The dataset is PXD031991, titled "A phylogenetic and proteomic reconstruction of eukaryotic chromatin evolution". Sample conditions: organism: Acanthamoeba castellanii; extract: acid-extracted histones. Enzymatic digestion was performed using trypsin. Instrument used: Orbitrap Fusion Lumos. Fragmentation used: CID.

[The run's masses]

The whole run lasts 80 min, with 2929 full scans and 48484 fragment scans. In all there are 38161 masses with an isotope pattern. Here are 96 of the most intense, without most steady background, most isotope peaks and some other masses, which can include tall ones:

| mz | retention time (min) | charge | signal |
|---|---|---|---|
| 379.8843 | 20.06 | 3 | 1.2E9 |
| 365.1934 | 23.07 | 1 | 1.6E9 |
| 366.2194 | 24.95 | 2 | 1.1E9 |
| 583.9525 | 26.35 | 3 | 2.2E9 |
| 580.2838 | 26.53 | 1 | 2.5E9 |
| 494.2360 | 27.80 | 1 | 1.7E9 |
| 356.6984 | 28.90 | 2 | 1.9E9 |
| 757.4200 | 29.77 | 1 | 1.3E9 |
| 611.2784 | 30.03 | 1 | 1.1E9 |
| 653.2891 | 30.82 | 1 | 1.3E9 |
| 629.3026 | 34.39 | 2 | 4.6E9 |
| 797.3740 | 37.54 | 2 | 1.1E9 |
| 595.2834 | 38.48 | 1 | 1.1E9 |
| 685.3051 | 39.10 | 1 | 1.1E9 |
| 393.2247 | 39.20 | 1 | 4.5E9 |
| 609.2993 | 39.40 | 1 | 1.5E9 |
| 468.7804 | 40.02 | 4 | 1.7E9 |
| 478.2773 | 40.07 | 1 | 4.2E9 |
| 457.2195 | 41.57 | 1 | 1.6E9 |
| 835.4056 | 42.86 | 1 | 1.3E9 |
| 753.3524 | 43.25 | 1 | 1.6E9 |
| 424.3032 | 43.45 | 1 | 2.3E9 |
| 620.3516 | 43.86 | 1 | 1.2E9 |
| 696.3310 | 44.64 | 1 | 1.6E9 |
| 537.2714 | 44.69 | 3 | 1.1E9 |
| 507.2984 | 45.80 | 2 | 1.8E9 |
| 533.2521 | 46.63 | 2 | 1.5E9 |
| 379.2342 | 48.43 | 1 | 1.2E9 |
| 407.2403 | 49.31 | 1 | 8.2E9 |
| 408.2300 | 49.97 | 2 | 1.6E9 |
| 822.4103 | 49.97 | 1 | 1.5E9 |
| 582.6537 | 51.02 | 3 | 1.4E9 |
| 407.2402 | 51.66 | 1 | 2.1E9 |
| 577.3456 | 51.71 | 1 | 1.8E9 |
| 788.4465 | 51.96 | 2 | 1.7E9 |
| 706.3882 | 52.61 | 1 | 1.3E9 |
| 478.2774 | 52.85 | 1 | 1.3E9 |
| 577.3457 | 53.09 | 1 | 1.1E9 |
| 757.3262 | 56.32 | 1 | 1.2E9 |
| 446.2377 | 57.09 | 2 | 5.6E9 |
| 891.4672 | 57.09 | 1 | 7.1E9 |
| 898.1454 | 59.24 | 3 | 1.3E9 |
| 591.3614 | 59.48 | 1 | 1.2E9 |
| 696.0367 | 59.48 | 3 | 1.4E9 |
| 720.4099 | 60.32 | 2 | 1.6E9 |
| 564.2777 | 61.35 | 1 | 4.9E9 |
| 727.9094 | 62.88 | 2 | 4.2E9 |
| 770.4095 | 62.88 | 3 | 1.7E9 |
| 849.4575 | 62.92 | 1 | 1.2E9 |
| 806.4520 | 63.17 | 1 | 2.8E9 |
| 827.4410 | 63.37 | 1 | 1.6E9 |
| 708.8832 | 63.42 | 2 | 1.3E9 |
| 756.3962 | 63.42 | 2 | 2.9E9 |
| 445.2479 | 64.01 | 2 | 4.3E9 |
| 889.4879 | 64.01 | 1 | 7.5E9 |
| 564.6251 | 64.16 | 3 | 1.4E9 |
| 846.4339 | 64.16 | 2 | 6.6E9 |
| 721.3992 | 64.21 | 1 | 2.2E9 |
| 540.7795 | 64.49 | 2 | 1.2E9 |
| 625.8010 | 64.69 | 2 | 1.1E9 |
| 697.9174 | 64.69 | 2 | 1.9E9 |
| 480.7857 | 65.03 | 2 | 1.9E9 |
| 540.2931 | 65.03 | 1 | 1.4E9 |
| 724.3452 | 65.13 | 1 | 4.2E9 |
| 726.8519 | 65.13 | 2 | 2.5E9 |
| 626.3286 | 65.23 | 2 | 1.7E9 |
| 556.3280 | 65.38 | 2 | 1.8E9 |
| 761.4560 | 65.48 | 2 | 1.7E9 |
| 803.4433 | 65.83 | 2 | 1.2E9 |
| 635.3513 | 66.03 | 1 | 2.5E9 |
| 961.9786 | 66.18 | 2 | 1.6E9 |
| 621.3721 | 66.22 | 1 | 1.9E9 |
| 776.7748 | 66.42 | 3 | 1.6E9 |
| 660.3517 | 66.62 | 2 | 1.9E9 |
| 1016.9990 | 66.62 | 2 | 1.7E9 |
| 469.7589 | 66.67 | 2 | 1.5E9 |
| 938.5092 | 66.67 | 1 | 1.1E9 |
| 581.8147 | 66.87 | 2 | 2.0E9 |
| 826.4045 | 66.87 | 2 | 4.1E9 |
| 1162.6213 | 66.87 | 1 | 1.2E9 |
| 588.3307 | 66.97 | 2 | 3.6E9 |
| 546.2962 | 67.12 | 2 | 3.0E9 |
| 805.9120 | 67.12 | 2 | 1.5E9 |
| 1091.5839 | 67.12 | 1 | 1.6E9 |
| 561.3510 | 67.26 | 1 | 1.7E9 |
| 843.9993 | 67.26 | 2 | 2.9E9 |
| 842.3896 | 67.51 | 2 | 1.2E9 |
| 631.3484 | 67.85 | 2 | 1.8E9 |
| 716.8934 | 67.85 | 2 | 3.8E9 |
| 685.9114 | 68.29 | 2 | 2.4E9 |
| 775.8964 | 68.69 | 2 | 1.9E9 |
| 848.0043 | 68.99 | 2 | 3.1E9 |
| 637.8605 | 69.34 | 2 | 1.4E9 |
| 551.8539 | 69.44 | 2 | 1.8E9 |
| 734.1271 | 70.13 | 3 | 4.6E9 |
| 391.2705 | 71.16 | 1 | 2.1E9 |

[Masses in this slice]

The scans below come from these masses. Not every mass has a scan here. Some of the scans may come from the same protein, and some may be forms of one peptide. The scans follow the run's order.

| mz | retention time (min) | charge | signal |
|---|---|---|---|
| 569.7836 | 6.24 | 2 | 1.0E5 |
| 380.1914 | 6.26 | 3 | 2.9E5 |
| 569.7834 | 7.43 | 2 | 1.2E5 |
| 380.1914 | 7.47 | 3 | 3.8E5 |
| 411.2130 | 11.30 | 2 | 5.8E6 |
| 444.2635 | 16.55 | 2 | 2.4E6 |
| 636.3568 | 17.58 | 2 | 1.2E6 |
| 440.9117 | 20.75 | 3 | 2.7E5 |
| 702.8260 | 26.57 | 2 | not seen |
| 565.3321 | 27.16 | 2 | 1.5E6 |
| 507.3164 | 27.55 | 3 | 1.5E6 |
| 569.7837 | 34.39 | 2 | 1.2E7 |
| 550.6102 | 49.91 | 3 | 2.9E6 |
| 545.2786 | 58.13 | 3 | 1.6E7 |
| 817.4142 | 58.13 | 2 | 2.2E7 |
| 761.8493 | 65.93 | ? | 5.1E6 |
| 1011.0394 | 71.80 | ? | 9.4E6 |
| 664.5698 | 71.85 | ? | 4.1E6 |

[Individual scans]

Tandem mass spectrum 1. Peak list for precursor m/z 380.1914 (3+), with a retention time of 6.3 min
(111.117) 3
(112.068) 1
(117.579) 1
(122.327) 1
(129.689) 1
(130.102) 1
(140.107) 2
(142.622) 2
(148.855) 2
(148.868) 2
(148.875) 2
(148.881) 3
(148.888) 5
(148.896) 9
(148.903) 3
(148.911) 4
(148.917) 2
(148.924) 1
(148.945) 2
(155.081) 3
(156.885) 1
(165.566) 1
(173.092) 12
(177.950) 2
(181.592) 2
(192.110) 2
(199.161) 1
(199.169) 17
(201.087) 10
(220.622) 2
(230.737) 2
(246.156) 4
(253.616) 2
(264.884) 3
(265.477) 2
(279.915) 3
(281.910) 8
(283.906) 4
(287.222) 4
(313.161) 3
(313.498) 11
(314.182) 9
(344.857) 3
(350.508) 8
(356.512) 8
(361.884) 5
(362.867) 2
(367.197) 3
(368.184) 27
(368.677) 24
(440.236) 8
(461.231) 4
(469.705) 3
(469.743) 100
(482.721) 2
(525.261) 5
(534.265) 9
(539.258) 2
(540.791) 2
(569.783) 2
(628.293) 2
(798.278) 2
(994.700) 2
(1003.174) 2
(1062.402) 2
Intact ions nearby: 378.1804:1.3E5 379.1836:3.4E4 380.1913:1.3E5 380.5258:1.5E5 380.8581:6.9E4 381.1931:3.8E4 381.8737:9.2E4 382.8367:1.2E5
Shortlist:
  AEK[Propionyl]ENAGHAR (0.90)
Fragment assignments: 173.092 (a2), 192.110 (y3^2+), 201.087 (b2), 220.622 (y4^2+), 246.156 (y2), 313.161 (y6^2+), 313.498 (y8^3+), 356.512 (y9^3+), 367.197 (b3-H2O), 368.184 (b3-NH3), 368.677 (y7-H2O^2+), 440.236 (y4), 461.231 (y8-NH3^2+), 469.743 (y8^2+), 525.261 (y9-H2O^2+), 534.265 (y9^2+), 569.783 (parent^2+), 628.293 (b5)

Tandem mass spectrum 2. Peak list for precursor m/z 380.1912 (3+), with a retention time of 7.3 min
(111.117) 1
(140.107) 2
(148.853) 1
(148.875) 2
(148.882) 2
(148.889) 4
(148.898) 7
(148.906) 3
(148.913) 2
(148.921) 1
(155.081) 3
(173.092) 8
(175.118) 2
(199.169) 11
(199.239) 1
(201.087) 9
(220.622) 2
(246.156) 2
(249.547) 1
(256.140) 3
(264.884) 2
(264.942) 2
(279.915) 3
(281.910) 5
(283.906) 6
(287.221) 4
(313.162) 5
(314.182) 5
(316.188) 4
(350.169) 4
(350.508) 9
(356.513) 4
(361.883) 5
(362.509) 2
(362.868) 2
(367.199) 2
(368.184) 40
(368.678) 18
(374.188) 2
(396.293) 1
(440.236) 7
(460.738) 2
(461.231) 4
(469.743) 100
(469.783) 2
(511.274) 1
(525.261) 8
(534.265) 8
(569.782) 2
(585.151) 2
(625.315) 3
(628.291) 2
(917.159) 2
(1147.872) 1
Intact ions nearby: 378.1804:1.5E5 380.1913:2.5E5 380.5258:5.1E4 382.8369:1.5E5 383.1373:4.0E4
The same precursor as scan 1. Shared peaks include that scan's b5, y2, y4, y4^2+, y6^2+, y8^2+, y9^2+ and y9^3+.
Shortlist:
  AEK[Propionyl]ENAGHAR (0.85)
Fragment assignments: 173.092 (a2), 175.118 (y1), 201.087 (b2), 220.622 (y4^2+), 246.156 (y2), 256.140 (y5^2+), 313.162 (y6^2+), 350.169 (b6^2+), 356.513 (y9^3+), 367.199 (b3-H2O), 368.184 (b3-NH3), 368.678 (y7-H2O^2+), 374.188 (parent-H2O^3+), 440.236 (y4), 460.738 (y8-H2O^2+), 461.231 (y8-NH3^2+), 469.743 (y8^2+), 511.274 (y5), 525.261 (y9-H2O^2+), 534.265 (y9^2+), 569.782 (parent^2+), 625.315 (y6), 628.291 (b5)

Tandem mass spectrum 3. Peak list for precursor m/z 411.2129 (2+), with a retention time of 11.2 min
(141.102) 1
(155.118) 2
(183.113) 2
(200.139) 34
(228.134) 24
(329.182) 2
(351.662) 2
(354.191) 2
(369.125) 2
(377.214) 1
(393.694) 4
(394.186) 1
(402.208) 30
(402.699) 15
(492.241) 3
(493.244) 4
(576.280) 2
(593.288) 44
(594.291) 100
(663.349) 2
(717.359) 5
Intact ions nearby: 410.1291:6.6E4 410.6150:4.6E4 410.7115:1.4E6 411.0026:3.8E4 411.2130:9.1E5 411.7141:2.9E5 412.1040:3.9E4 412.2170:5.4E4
Shortlist:
  NITDTTR at M+1 (0.90)
Fragment assignments: 200.139 (a2), 228.134 (b2), 329.182 (b3), 377.214 (y3), 492.241 (y4), 593.288 (y5), 594.291 (y5 isotope)

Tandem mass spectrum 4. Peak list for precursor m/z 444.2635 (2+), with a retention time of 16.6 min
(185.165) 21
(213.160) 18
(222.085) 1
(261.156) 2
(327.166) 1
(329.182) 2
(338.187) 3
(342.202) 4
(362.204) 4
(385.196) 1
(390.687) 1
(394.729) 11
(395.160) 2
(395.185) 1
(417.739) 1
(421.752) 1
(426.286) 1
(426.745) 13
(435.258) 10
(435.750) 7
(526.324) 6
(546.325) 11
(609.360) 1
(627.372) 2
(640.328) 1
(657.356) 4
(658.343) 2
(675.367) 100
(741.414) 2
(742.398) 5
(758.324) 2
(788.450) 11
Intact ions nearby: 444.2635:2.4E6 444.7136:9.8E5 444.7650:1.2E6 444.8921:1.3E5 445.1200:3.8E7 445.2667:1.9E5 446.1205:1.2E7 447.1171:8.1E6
Shortlist:
  VLEK[Propionyl]TNK (0.90)
Fragment assignments: 185.165 (a2), 213.160 (b2), 261.156 (y2), 329.182 (y5-H2O^2+), 338.187 (y5^2+), 342.202 (b3), 362.204 (y3), 394.729 (y6^2+), 435.258 (parent-H2O^2+), 435.750 (parent-NH3^2+), 526.324 (b4), 546.325 (y4), 609.360 (b5-H2O), 627.372 (b5), 657.356 (y5-H2O), 658.343 (y5-NH3), 675.367 (y5), 741.414 (b6), 788.450 (y6)

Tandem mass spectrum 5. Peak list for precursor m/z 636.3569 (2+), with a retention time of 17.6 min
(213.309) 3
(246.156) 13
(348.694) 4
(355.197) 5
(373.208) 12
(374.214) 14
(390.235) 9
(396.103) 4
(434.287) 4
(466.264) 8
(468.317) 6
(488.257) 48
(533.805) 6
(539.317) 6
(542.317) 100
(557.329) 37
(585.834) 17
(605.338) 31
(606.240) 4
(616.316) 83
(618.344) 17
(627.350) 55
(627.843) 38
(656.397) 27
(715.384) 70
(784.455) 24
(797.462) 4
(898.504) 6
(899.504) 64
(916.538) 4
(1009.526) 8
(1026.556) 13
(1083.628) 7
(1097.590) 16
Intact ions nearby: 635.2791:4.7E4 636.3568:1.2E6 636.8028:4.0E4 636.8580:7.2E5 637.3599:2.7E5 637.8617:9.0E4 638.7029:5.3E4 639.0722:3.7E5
Shortlist:
  TSK[Propionyl]K[Propionyl]VQNQAR (0.90)
Fragment assignments: 246.156 (y2), 355.197 (b3-H2O), 373.208 (b3), 374.214 (y3), 468.317 (int K[Propionyl]K[Propionyl]V), 488.257 (y4), 533.805 (y8-NH3^2+), 539.317 (b4-H2O), 542.317 (y8^2+), 557.329 (b4), 585.834 (y9^2+), 616.316 (y5), 627.350 (parent-H2O^2+), 627.843 (parent-NH3^2+), 656.397 (b5), 715.384 (y6), 784.455 (b6), 898.504 (b7), 899.504 (y7), 1009.526 (b8-NH3), 1026.556 (b8), 1083.628 (y8), 1097.590 (b9)

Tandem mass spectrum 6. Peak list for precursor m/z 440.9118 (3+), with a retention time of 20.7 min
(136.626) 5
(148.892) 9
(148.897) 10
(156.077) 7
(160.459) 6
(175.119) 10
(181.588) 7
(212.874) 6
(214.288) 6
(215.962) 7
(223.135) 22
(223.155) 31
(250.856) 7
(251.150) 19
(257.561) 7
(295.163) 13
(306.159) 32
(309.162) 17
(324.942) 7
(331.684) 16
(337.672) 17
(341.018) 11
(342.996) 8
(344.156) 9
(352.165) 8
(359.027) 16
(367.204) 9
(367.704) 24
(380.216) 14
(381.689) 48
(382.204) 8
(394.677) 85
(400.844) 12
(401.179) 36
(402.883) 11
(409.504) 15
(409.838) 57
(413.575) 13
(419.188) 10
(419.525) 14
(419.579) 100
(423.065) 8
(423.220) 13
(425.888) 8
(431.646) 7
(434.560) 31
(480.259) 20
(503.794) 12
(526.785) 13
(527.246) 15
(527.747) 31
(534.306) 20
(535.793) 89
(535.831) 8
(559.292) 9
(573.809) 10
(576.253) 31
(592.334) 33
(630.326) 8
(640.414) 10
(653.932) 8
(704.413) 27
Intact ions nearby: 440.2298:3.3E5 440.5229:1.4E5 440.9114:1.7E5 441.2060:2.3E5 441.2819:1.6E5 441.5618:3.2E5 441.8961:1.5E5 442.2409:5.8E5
Shortlist:
  HITAGHGIM[Oxidation]LVR (0.99)
Fragment assignments: 175.119 (y1), 223.155 (a2), 251.150 (b2), 309.162 (b6^2+), 337.672 (b7^2+), 419.579 (parent-CH4SO^3+), 480.259 (b5), 503.794 (y10-CH4SO^2+), 526.785 (y10-H2O^2+), 534.306 (y4), 535.793 (y10^2+), 573.809 (b11^2+), 592.334 (y11^2+), 640.414 (y6-CH4SO), 704.413 (y6)

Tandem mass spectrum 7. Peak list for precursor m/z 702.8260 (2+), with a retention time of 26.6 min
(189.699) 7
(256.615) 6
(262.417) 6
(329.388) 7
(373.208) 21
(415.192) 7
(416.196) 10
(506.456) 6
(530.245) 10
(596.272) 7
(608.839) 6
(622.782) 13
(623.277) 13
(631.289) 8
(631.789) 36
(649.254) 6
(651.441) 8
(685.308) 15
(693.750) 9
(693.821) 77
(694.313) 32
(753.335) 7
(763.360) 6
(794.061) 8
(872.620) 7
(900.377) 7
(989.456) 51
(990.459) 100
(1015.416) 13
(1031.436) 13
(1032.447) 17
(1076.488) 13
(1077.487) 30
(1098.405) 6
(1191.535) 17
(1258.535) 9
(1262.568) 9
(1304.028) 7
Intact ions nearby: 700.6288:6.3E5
Shortlist:
  AAANSPEEFNPEK at M+1 (0.85)
Fragment assignments: 373.208 (y3), 415.192 (b5), 623.277 (b7-H2O), 631.289 (y11^2+), 631.789 (y11^2+ isotope), 763.360 (y6), 900.377 (b9-NH3), 989.456 (y8), 990.459 (y8 isotope), 1031.436 (b10), 1032.447 (b10 isotope), 1076.488 (y9), 1077.487 (y9 isotope)

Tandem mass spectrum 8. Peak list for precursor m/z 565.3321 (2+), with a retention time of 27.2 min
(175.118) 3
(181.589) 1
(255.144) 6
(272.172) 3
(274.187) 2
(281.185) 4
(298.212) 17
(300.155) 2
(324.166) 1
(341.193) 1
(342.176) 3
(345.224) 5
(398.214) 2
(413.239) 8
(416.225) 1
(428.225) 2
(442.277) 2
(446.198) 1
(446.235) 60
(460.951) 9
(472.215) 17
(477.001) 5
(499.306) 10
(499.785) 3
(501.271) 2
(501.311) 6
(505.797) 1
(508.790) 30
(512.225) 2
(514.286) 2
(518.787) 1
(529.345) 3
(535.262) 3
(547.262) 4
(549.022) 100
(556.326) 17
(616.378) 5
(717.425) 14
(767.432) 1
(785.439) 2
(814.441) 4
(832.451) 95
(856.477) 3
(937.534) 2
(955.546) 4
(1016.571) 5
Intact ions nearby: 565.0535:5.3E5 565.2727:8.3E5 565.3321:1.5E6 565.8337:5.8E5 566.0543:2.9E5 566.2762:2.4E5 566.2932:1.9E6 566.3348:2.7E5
Shortlist:
  IK[Propionyl]DTSK[Propionyl]AVR (0.90)
Fragment assignments: 175.118 (y1), 274.187 (y2), 281.185 (b2-NH3), 298.212 (b2), 300.155 (int K[Propionyl]D), 345.224 (y3), 413.239 (b3), 499.785 (y8-H2O^2+), 508.790 (y8^2+), 514.286 (b4), 529.345 (y4), 556.326 (parent-H2O^2+), 616.378 (y5), 717.425 (y6), 767.432 (b6-H2O), 785.439 (b6), 814.441 (y7-H2O), 832.451 (y7), 856.477 (b7), 937.534 (b8-H2O), 955.546 (b8), 1016.571 (y8)

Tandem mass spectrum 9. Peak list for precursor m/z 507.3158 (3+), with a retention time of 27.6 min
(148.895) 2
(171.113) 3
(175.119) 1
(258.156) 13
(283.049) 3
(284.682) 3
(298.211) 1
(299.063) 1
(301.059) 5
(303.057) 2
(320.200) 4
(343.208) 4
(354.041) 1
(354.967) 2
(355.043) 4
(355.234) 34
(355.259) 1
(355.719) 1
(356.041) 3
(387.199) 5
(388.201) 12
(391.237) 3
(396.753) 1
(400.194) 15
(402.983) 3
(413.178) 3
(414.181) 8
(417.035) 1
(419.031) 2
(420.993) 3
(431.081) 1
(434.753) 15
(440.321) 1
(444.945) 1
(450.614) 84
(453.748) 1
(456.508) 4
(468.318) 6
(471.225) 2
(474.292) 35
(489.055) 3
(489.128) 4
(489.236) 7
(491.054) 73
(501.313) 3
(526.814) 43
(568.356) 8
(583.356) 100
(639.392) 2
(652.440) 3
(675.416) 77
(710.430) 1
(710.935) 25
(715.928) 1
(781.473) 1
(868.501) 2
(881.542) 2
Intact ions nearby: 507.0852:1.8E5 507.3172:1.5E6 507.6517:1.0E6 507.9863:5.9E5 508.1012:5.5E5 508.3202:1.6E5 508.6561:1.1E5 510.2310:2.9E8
Shortlist:
  VAK[Propionyl]IK[Propionyl]SAAAPKPAR (0.90)
Fragment assignments: 171.113 (b2), 175.119 (y1), 284.682 (y5^2+), 298.211 (int K[Propionyl]I), 320.200 (y6^2+), 343.208 (y3), 355.234 (b3), 355.719 (y7^2+), 391.237 (y8^2+), 396.753 (b7-H2O^2+), 434.753 (y9^2+), 440.321 (a4), 450.614 (y12^3+), 468.318 (b4), 474.292 (y13^3+), 501.313 (parent-H2O^3+), 526.814 (y10^2+), 568.356 (y5), 583.356 (y11^2+), 639.392 (y6), 652.440 (b5), 675.416 (y12^2+), 710.430 (y7), 710.935 (y13^2+), 781.473 (y8), 868.501 (y9), 881.542 (b8)

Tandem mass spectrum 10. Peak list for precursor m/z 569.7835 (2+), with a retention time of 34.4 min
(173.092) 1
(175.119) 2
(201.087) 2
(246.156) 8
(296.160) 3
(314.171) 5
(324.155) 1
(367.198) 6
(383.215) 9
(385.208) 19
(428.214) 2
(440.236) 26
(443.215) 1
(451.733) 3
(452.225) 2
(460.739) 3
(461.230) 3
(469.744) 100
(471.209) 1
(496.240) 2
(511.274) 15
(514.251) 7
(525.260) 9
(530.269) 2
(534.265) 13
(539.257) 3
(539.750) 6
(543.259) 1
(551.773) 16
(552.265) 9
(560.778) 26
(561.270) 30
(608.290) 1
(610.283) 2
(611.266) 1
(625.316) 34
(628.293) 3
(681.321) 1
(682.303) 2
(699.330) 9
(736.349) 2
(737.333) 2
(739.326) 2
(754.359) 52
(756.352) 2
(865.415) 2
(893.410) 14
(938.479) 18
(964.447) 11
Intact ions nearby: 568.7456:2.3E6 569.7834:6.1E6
Same neutral mass as scan 1, at another charge, but 28 min later. The peaks in common include that scan's b2, b5, y2, y4, y8^2+ and y9^2+.
Shortlist:
  AEK[Propionyl]ENAGHAR (0.90)
Fragment assignments: 173.092 (a2), 175.119 (y1), 201.087 (b2), 246.156 (y2), 296.160 (int EK[Propionyl]-H2O), 314.171 (int EK[Propionyl]), 367.198 (b3-H2O), 383.215 (y3), 385.208 (b3), 428.214 (int K[Propionyl]EN), 440.236 (y4), 443.215 (int EK[Propionyl]E), 460.739 (y8-H2O^2+), 461.230 (y8-NH3^2+), 469.744 (y8^2+), 496.240 (b4-H2O), 511.274 (y5), 514.251 (b4), 525.260 (y9-H2O^2+), 534.265 (y9^2+), 560.778 (parent-H2O^2+), 561.270 (parent-NH3^2+), 608.290 (y6-NH3), 610.283 (b5-H2O), 611.266 (b5-NH3), 625.316 (y6), 628.293 (b5), 681.321 (b6-H2O), 682.303 (b6-NH3), 699.330 (b6), 736.349 (y7-H2O), 737.333 (y7-NH3), 739.326 (b7-NH3), 754.359 (y7), 756.352 (b7), 865.415 (a8), 893.410 (b8), 938.479 (y8), 964.447 (b9)

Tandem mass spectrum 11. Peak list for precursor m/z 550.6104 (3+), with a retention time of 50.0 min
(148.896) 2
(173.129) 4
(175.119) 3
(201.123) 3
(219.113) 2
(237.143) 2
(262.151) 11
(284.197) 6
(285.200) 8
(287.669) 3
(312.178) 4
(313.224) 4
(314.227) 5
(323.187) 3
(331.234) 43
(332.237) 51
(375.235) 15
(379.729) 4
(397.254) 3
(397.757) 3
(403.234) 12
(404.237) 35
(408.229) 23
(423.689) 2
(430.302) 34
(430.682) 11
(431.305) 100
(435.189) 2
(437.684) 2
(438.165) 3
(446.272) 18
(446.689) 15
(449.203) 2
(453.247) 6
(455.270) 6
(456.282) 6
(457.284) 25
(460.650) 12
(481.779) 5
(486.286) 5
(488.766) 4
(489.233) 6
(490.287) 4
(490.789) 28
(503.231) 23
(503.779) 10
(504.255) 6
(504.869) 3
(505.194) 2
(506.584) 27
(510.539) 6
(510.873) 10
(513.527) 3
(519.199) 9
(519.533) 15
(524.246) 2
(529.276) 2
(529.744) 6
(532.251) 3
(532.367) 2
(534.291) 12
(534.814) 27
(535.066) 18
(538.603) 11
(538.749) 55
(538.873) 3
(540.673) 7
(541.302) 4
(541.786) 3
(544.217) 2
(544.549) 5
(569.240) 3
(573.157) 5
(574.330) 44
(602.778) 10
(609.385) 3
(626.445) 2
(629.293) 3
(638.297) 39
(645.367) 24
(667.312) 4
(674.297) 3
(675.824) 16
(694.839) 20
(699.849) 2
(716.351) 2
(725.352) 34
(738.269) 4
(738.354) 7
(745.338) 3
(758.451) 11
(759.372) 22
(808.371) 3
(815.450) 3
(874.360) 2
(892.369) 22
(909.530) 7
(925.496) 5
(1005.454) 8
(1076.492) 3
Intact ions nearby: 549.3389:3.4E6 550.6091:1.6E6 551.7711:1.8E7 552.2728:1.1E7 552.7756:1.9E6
Shortlist:
  TVTNEEAM[Oxidation]IAQALSR (0.99)
Fragment assignments: 173.129 (a2), 175.119 (y1), 201.123 (b2), 262.151 (y2), 287.669 (y5^2+), 323.187 (y6^2+), 375.235 (y3), 379.729 (y7^2+), 446.272 (y4), 453.247 (y8^2+), 488.766 (y9^2+), 529.276 (parent-CH4SO^3+), 574.330 (y5), 645.367 (y6), 674.297 (b6), 716.351 (y13-H2O^2+), 725.352 (y13^2+), 745.338 (b7), 758.451 (y7), 874.360 (b8-H2O), 892.369 (b8), 1005.454 (b9), 1076.492 (b10)

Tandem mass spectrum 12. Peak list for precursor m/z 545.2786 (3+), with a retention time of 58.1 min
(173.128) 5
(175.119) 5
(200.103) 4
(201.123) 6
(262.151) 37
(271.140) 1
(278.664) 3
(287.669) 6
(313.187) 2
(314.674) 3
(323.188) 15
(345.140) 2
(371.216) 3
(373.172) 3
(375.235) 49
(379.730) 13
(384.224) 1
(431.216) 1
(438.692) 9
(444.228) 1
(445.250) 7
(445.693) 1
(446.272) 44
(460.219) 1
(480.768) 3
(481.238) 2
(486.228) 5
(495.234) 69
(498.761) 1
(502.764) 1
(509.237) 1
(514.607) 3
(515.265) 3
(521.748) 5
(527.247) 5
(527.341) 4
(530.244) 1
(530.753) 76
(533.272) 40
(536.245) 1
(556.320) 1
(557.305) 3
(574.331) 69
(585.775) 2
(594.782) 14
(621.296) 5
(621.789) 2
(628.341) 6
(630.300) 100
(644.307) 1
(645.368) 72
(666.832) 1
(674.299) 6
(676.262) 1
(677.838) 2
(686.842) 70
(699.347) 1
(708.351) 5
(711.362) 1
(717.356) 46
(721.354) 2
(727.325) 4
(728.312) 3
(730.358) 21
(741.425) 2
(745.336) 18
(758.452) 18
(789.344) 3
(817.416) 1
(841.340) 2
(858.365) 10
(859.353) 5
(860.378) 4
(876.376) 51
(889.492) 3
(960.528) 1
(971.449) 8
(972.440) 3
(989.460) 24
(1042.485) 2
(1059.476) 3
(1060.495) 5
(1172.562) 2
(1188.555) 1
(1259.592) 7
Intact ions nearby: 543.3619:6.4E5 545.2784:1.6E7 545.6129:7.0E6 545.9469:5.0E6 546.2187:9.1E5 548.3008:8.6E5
Compared with scan 11, this peptide measures about 16.00 Da lighter. Shared peaks include that scan's y3, y4, y5, y5^2+, y6, y6^2+, y7 and y7^2+. Moved by the same mass, divided by the ion's charge: scan 11's b8 to 876.376, b9 to 989.460, b10 to 1060.495, y8^2+ to 445.250, y9^2+ to 480.768.
Shortlist:
  TVTNEEAMIAQALSR (0.99)
Fragment assignments: 173.128 (a2), 175.119 (y1), 200.103 (int AQ), 201.123 (b2), 262.151 (y2), 271.140 (int AQA), 278.664 (y5-H2O^2+), 287.669 (y5^2+), 313.187 (int IAQ), 314.674 (y6-NH3^2+), 323.188 (y6^2+), 345.140 (int TNE), 371.216 (y7-NH3^2+), 375.235 (y3), 379.730 (y7^2+), 384.224 (int IAQA), 444.228 (int MIAQ), 445.250 (y8^2+), 446.272 (y4), 480.768 (y9^2+), 527.247 (b5-H2O), 556.320 (y5-H2O), 557.305 (y5-NH3), 574.331 (y5), 628.341 (y6-NH3), 645.368 (y6), 666.832 (y12^2+), 674.299 (b6), 708.351 (y13-H2O^2+), 717.356 (y13^2+), 727.325 (b7-H2O), 728.312 (b7-NH3), 741.425 (y7-NH3), 745.336 (b7), 758.452 (y7), 817.416 (parent^2+), 858.365 (b8-H2O), 859.353 (b8-NH3), 876.376 (b8), 889.492 (y8), 960.528 (y9), 971.449 (b9-H2O), 972.440 (b9-NH3), 989.460 (b9), 1042.485 (b10-H2O), 1060.495 (b10), 1188.555 (b11), 1259.592 (b12)

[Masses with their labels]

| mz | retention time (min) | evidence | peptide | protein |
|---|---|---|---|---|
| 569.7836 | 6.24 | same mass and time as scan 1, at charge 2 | AEK[Propionyl]ENAGHAR | Uncharacterized protein (A0A060HCG6) |
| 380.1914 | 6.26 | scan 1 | AEK[Propionyl]ENAGHAR | Uncharacterized protein (A0A060HCG6) |
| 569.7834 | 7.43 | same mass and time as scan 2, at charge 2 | AEK[Propionyl]ENAGHAR | Uncharacterized protein (A0A060HCG6) |
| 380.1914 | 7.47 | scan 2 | AEK[Propionyl]ENAGHAR | Uncharacterized protein (A0A060HCG6) |
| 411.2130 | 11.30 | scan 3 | NITDTTR at M+1 | Uncharacterized protein (A0A060HSN4) |
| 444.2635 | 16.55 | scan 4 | VLEK[Propionyl]TNK | Uncharacterized protein (A0A060HCG6) |
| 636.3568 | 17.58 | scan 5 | TSK[Propionyl]K[Propionyl]VQNQAR | Uncharacterized protein (A0A060HSN4) |
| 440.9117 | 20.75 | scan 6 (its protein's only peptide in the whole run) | HITAGHGIM[Oxidation]LVR | rpl24e (rests on one peptide) |
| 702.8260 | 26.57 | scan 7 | AAANSPEEFNPEK at M+1 | Uncharacterized protein (A0A060HSN4) |
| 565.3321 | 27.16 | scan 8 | IK[Propionyl]DTSK[Propionyl]AVR | Uncharacterized protein (A0A060HSN4) |
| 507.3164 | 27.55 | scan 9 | VAK[Propionyl]IK[Propionyl]SAAAPKPAR | Uncharacterized protein (A0A060HCG6) |
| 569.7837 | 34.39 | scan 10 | AEK[Propionyl]ENAGHAR | Uncharacterized protein (A0A060HCG6) |
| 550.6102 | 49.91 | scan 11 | TVTNEEAM[Oxidation]IAQALSR | Uncharacterized protein (A0A060HCG6) |
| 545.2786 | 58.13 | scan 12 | TVTNEEAMIAQALSR | Uncharacterized protein (A0A060HCG6) |
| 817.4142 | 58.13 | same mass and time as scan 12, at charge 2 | TVTNEEAMIAQALSR | Uncharacterized protein (A0A060HCG6) |
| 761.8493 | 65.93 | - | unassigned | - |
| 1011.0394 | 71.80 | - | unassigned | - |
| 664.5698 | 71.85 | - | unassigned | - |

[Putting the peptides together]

- Scans 1, 2, 4, 9, 10, 11 and 12: 4 peptides of Uncharacterized protein (NVIE_002240, A0A060HCG6, Nitrososphaera viennensis). These scans cover residues 43-57, 64-70, 82-91 and 111-124 of its 140 residues.
- Scans 3, 5, 7 and 8: 4 peptides of Uncharacterized protein (NVIE_019190, A0A060HSN4, Nitrososphaera viennensis). These scans cover residues 18-30, 42-50, 82-88 and 145-154 of its 185 residues.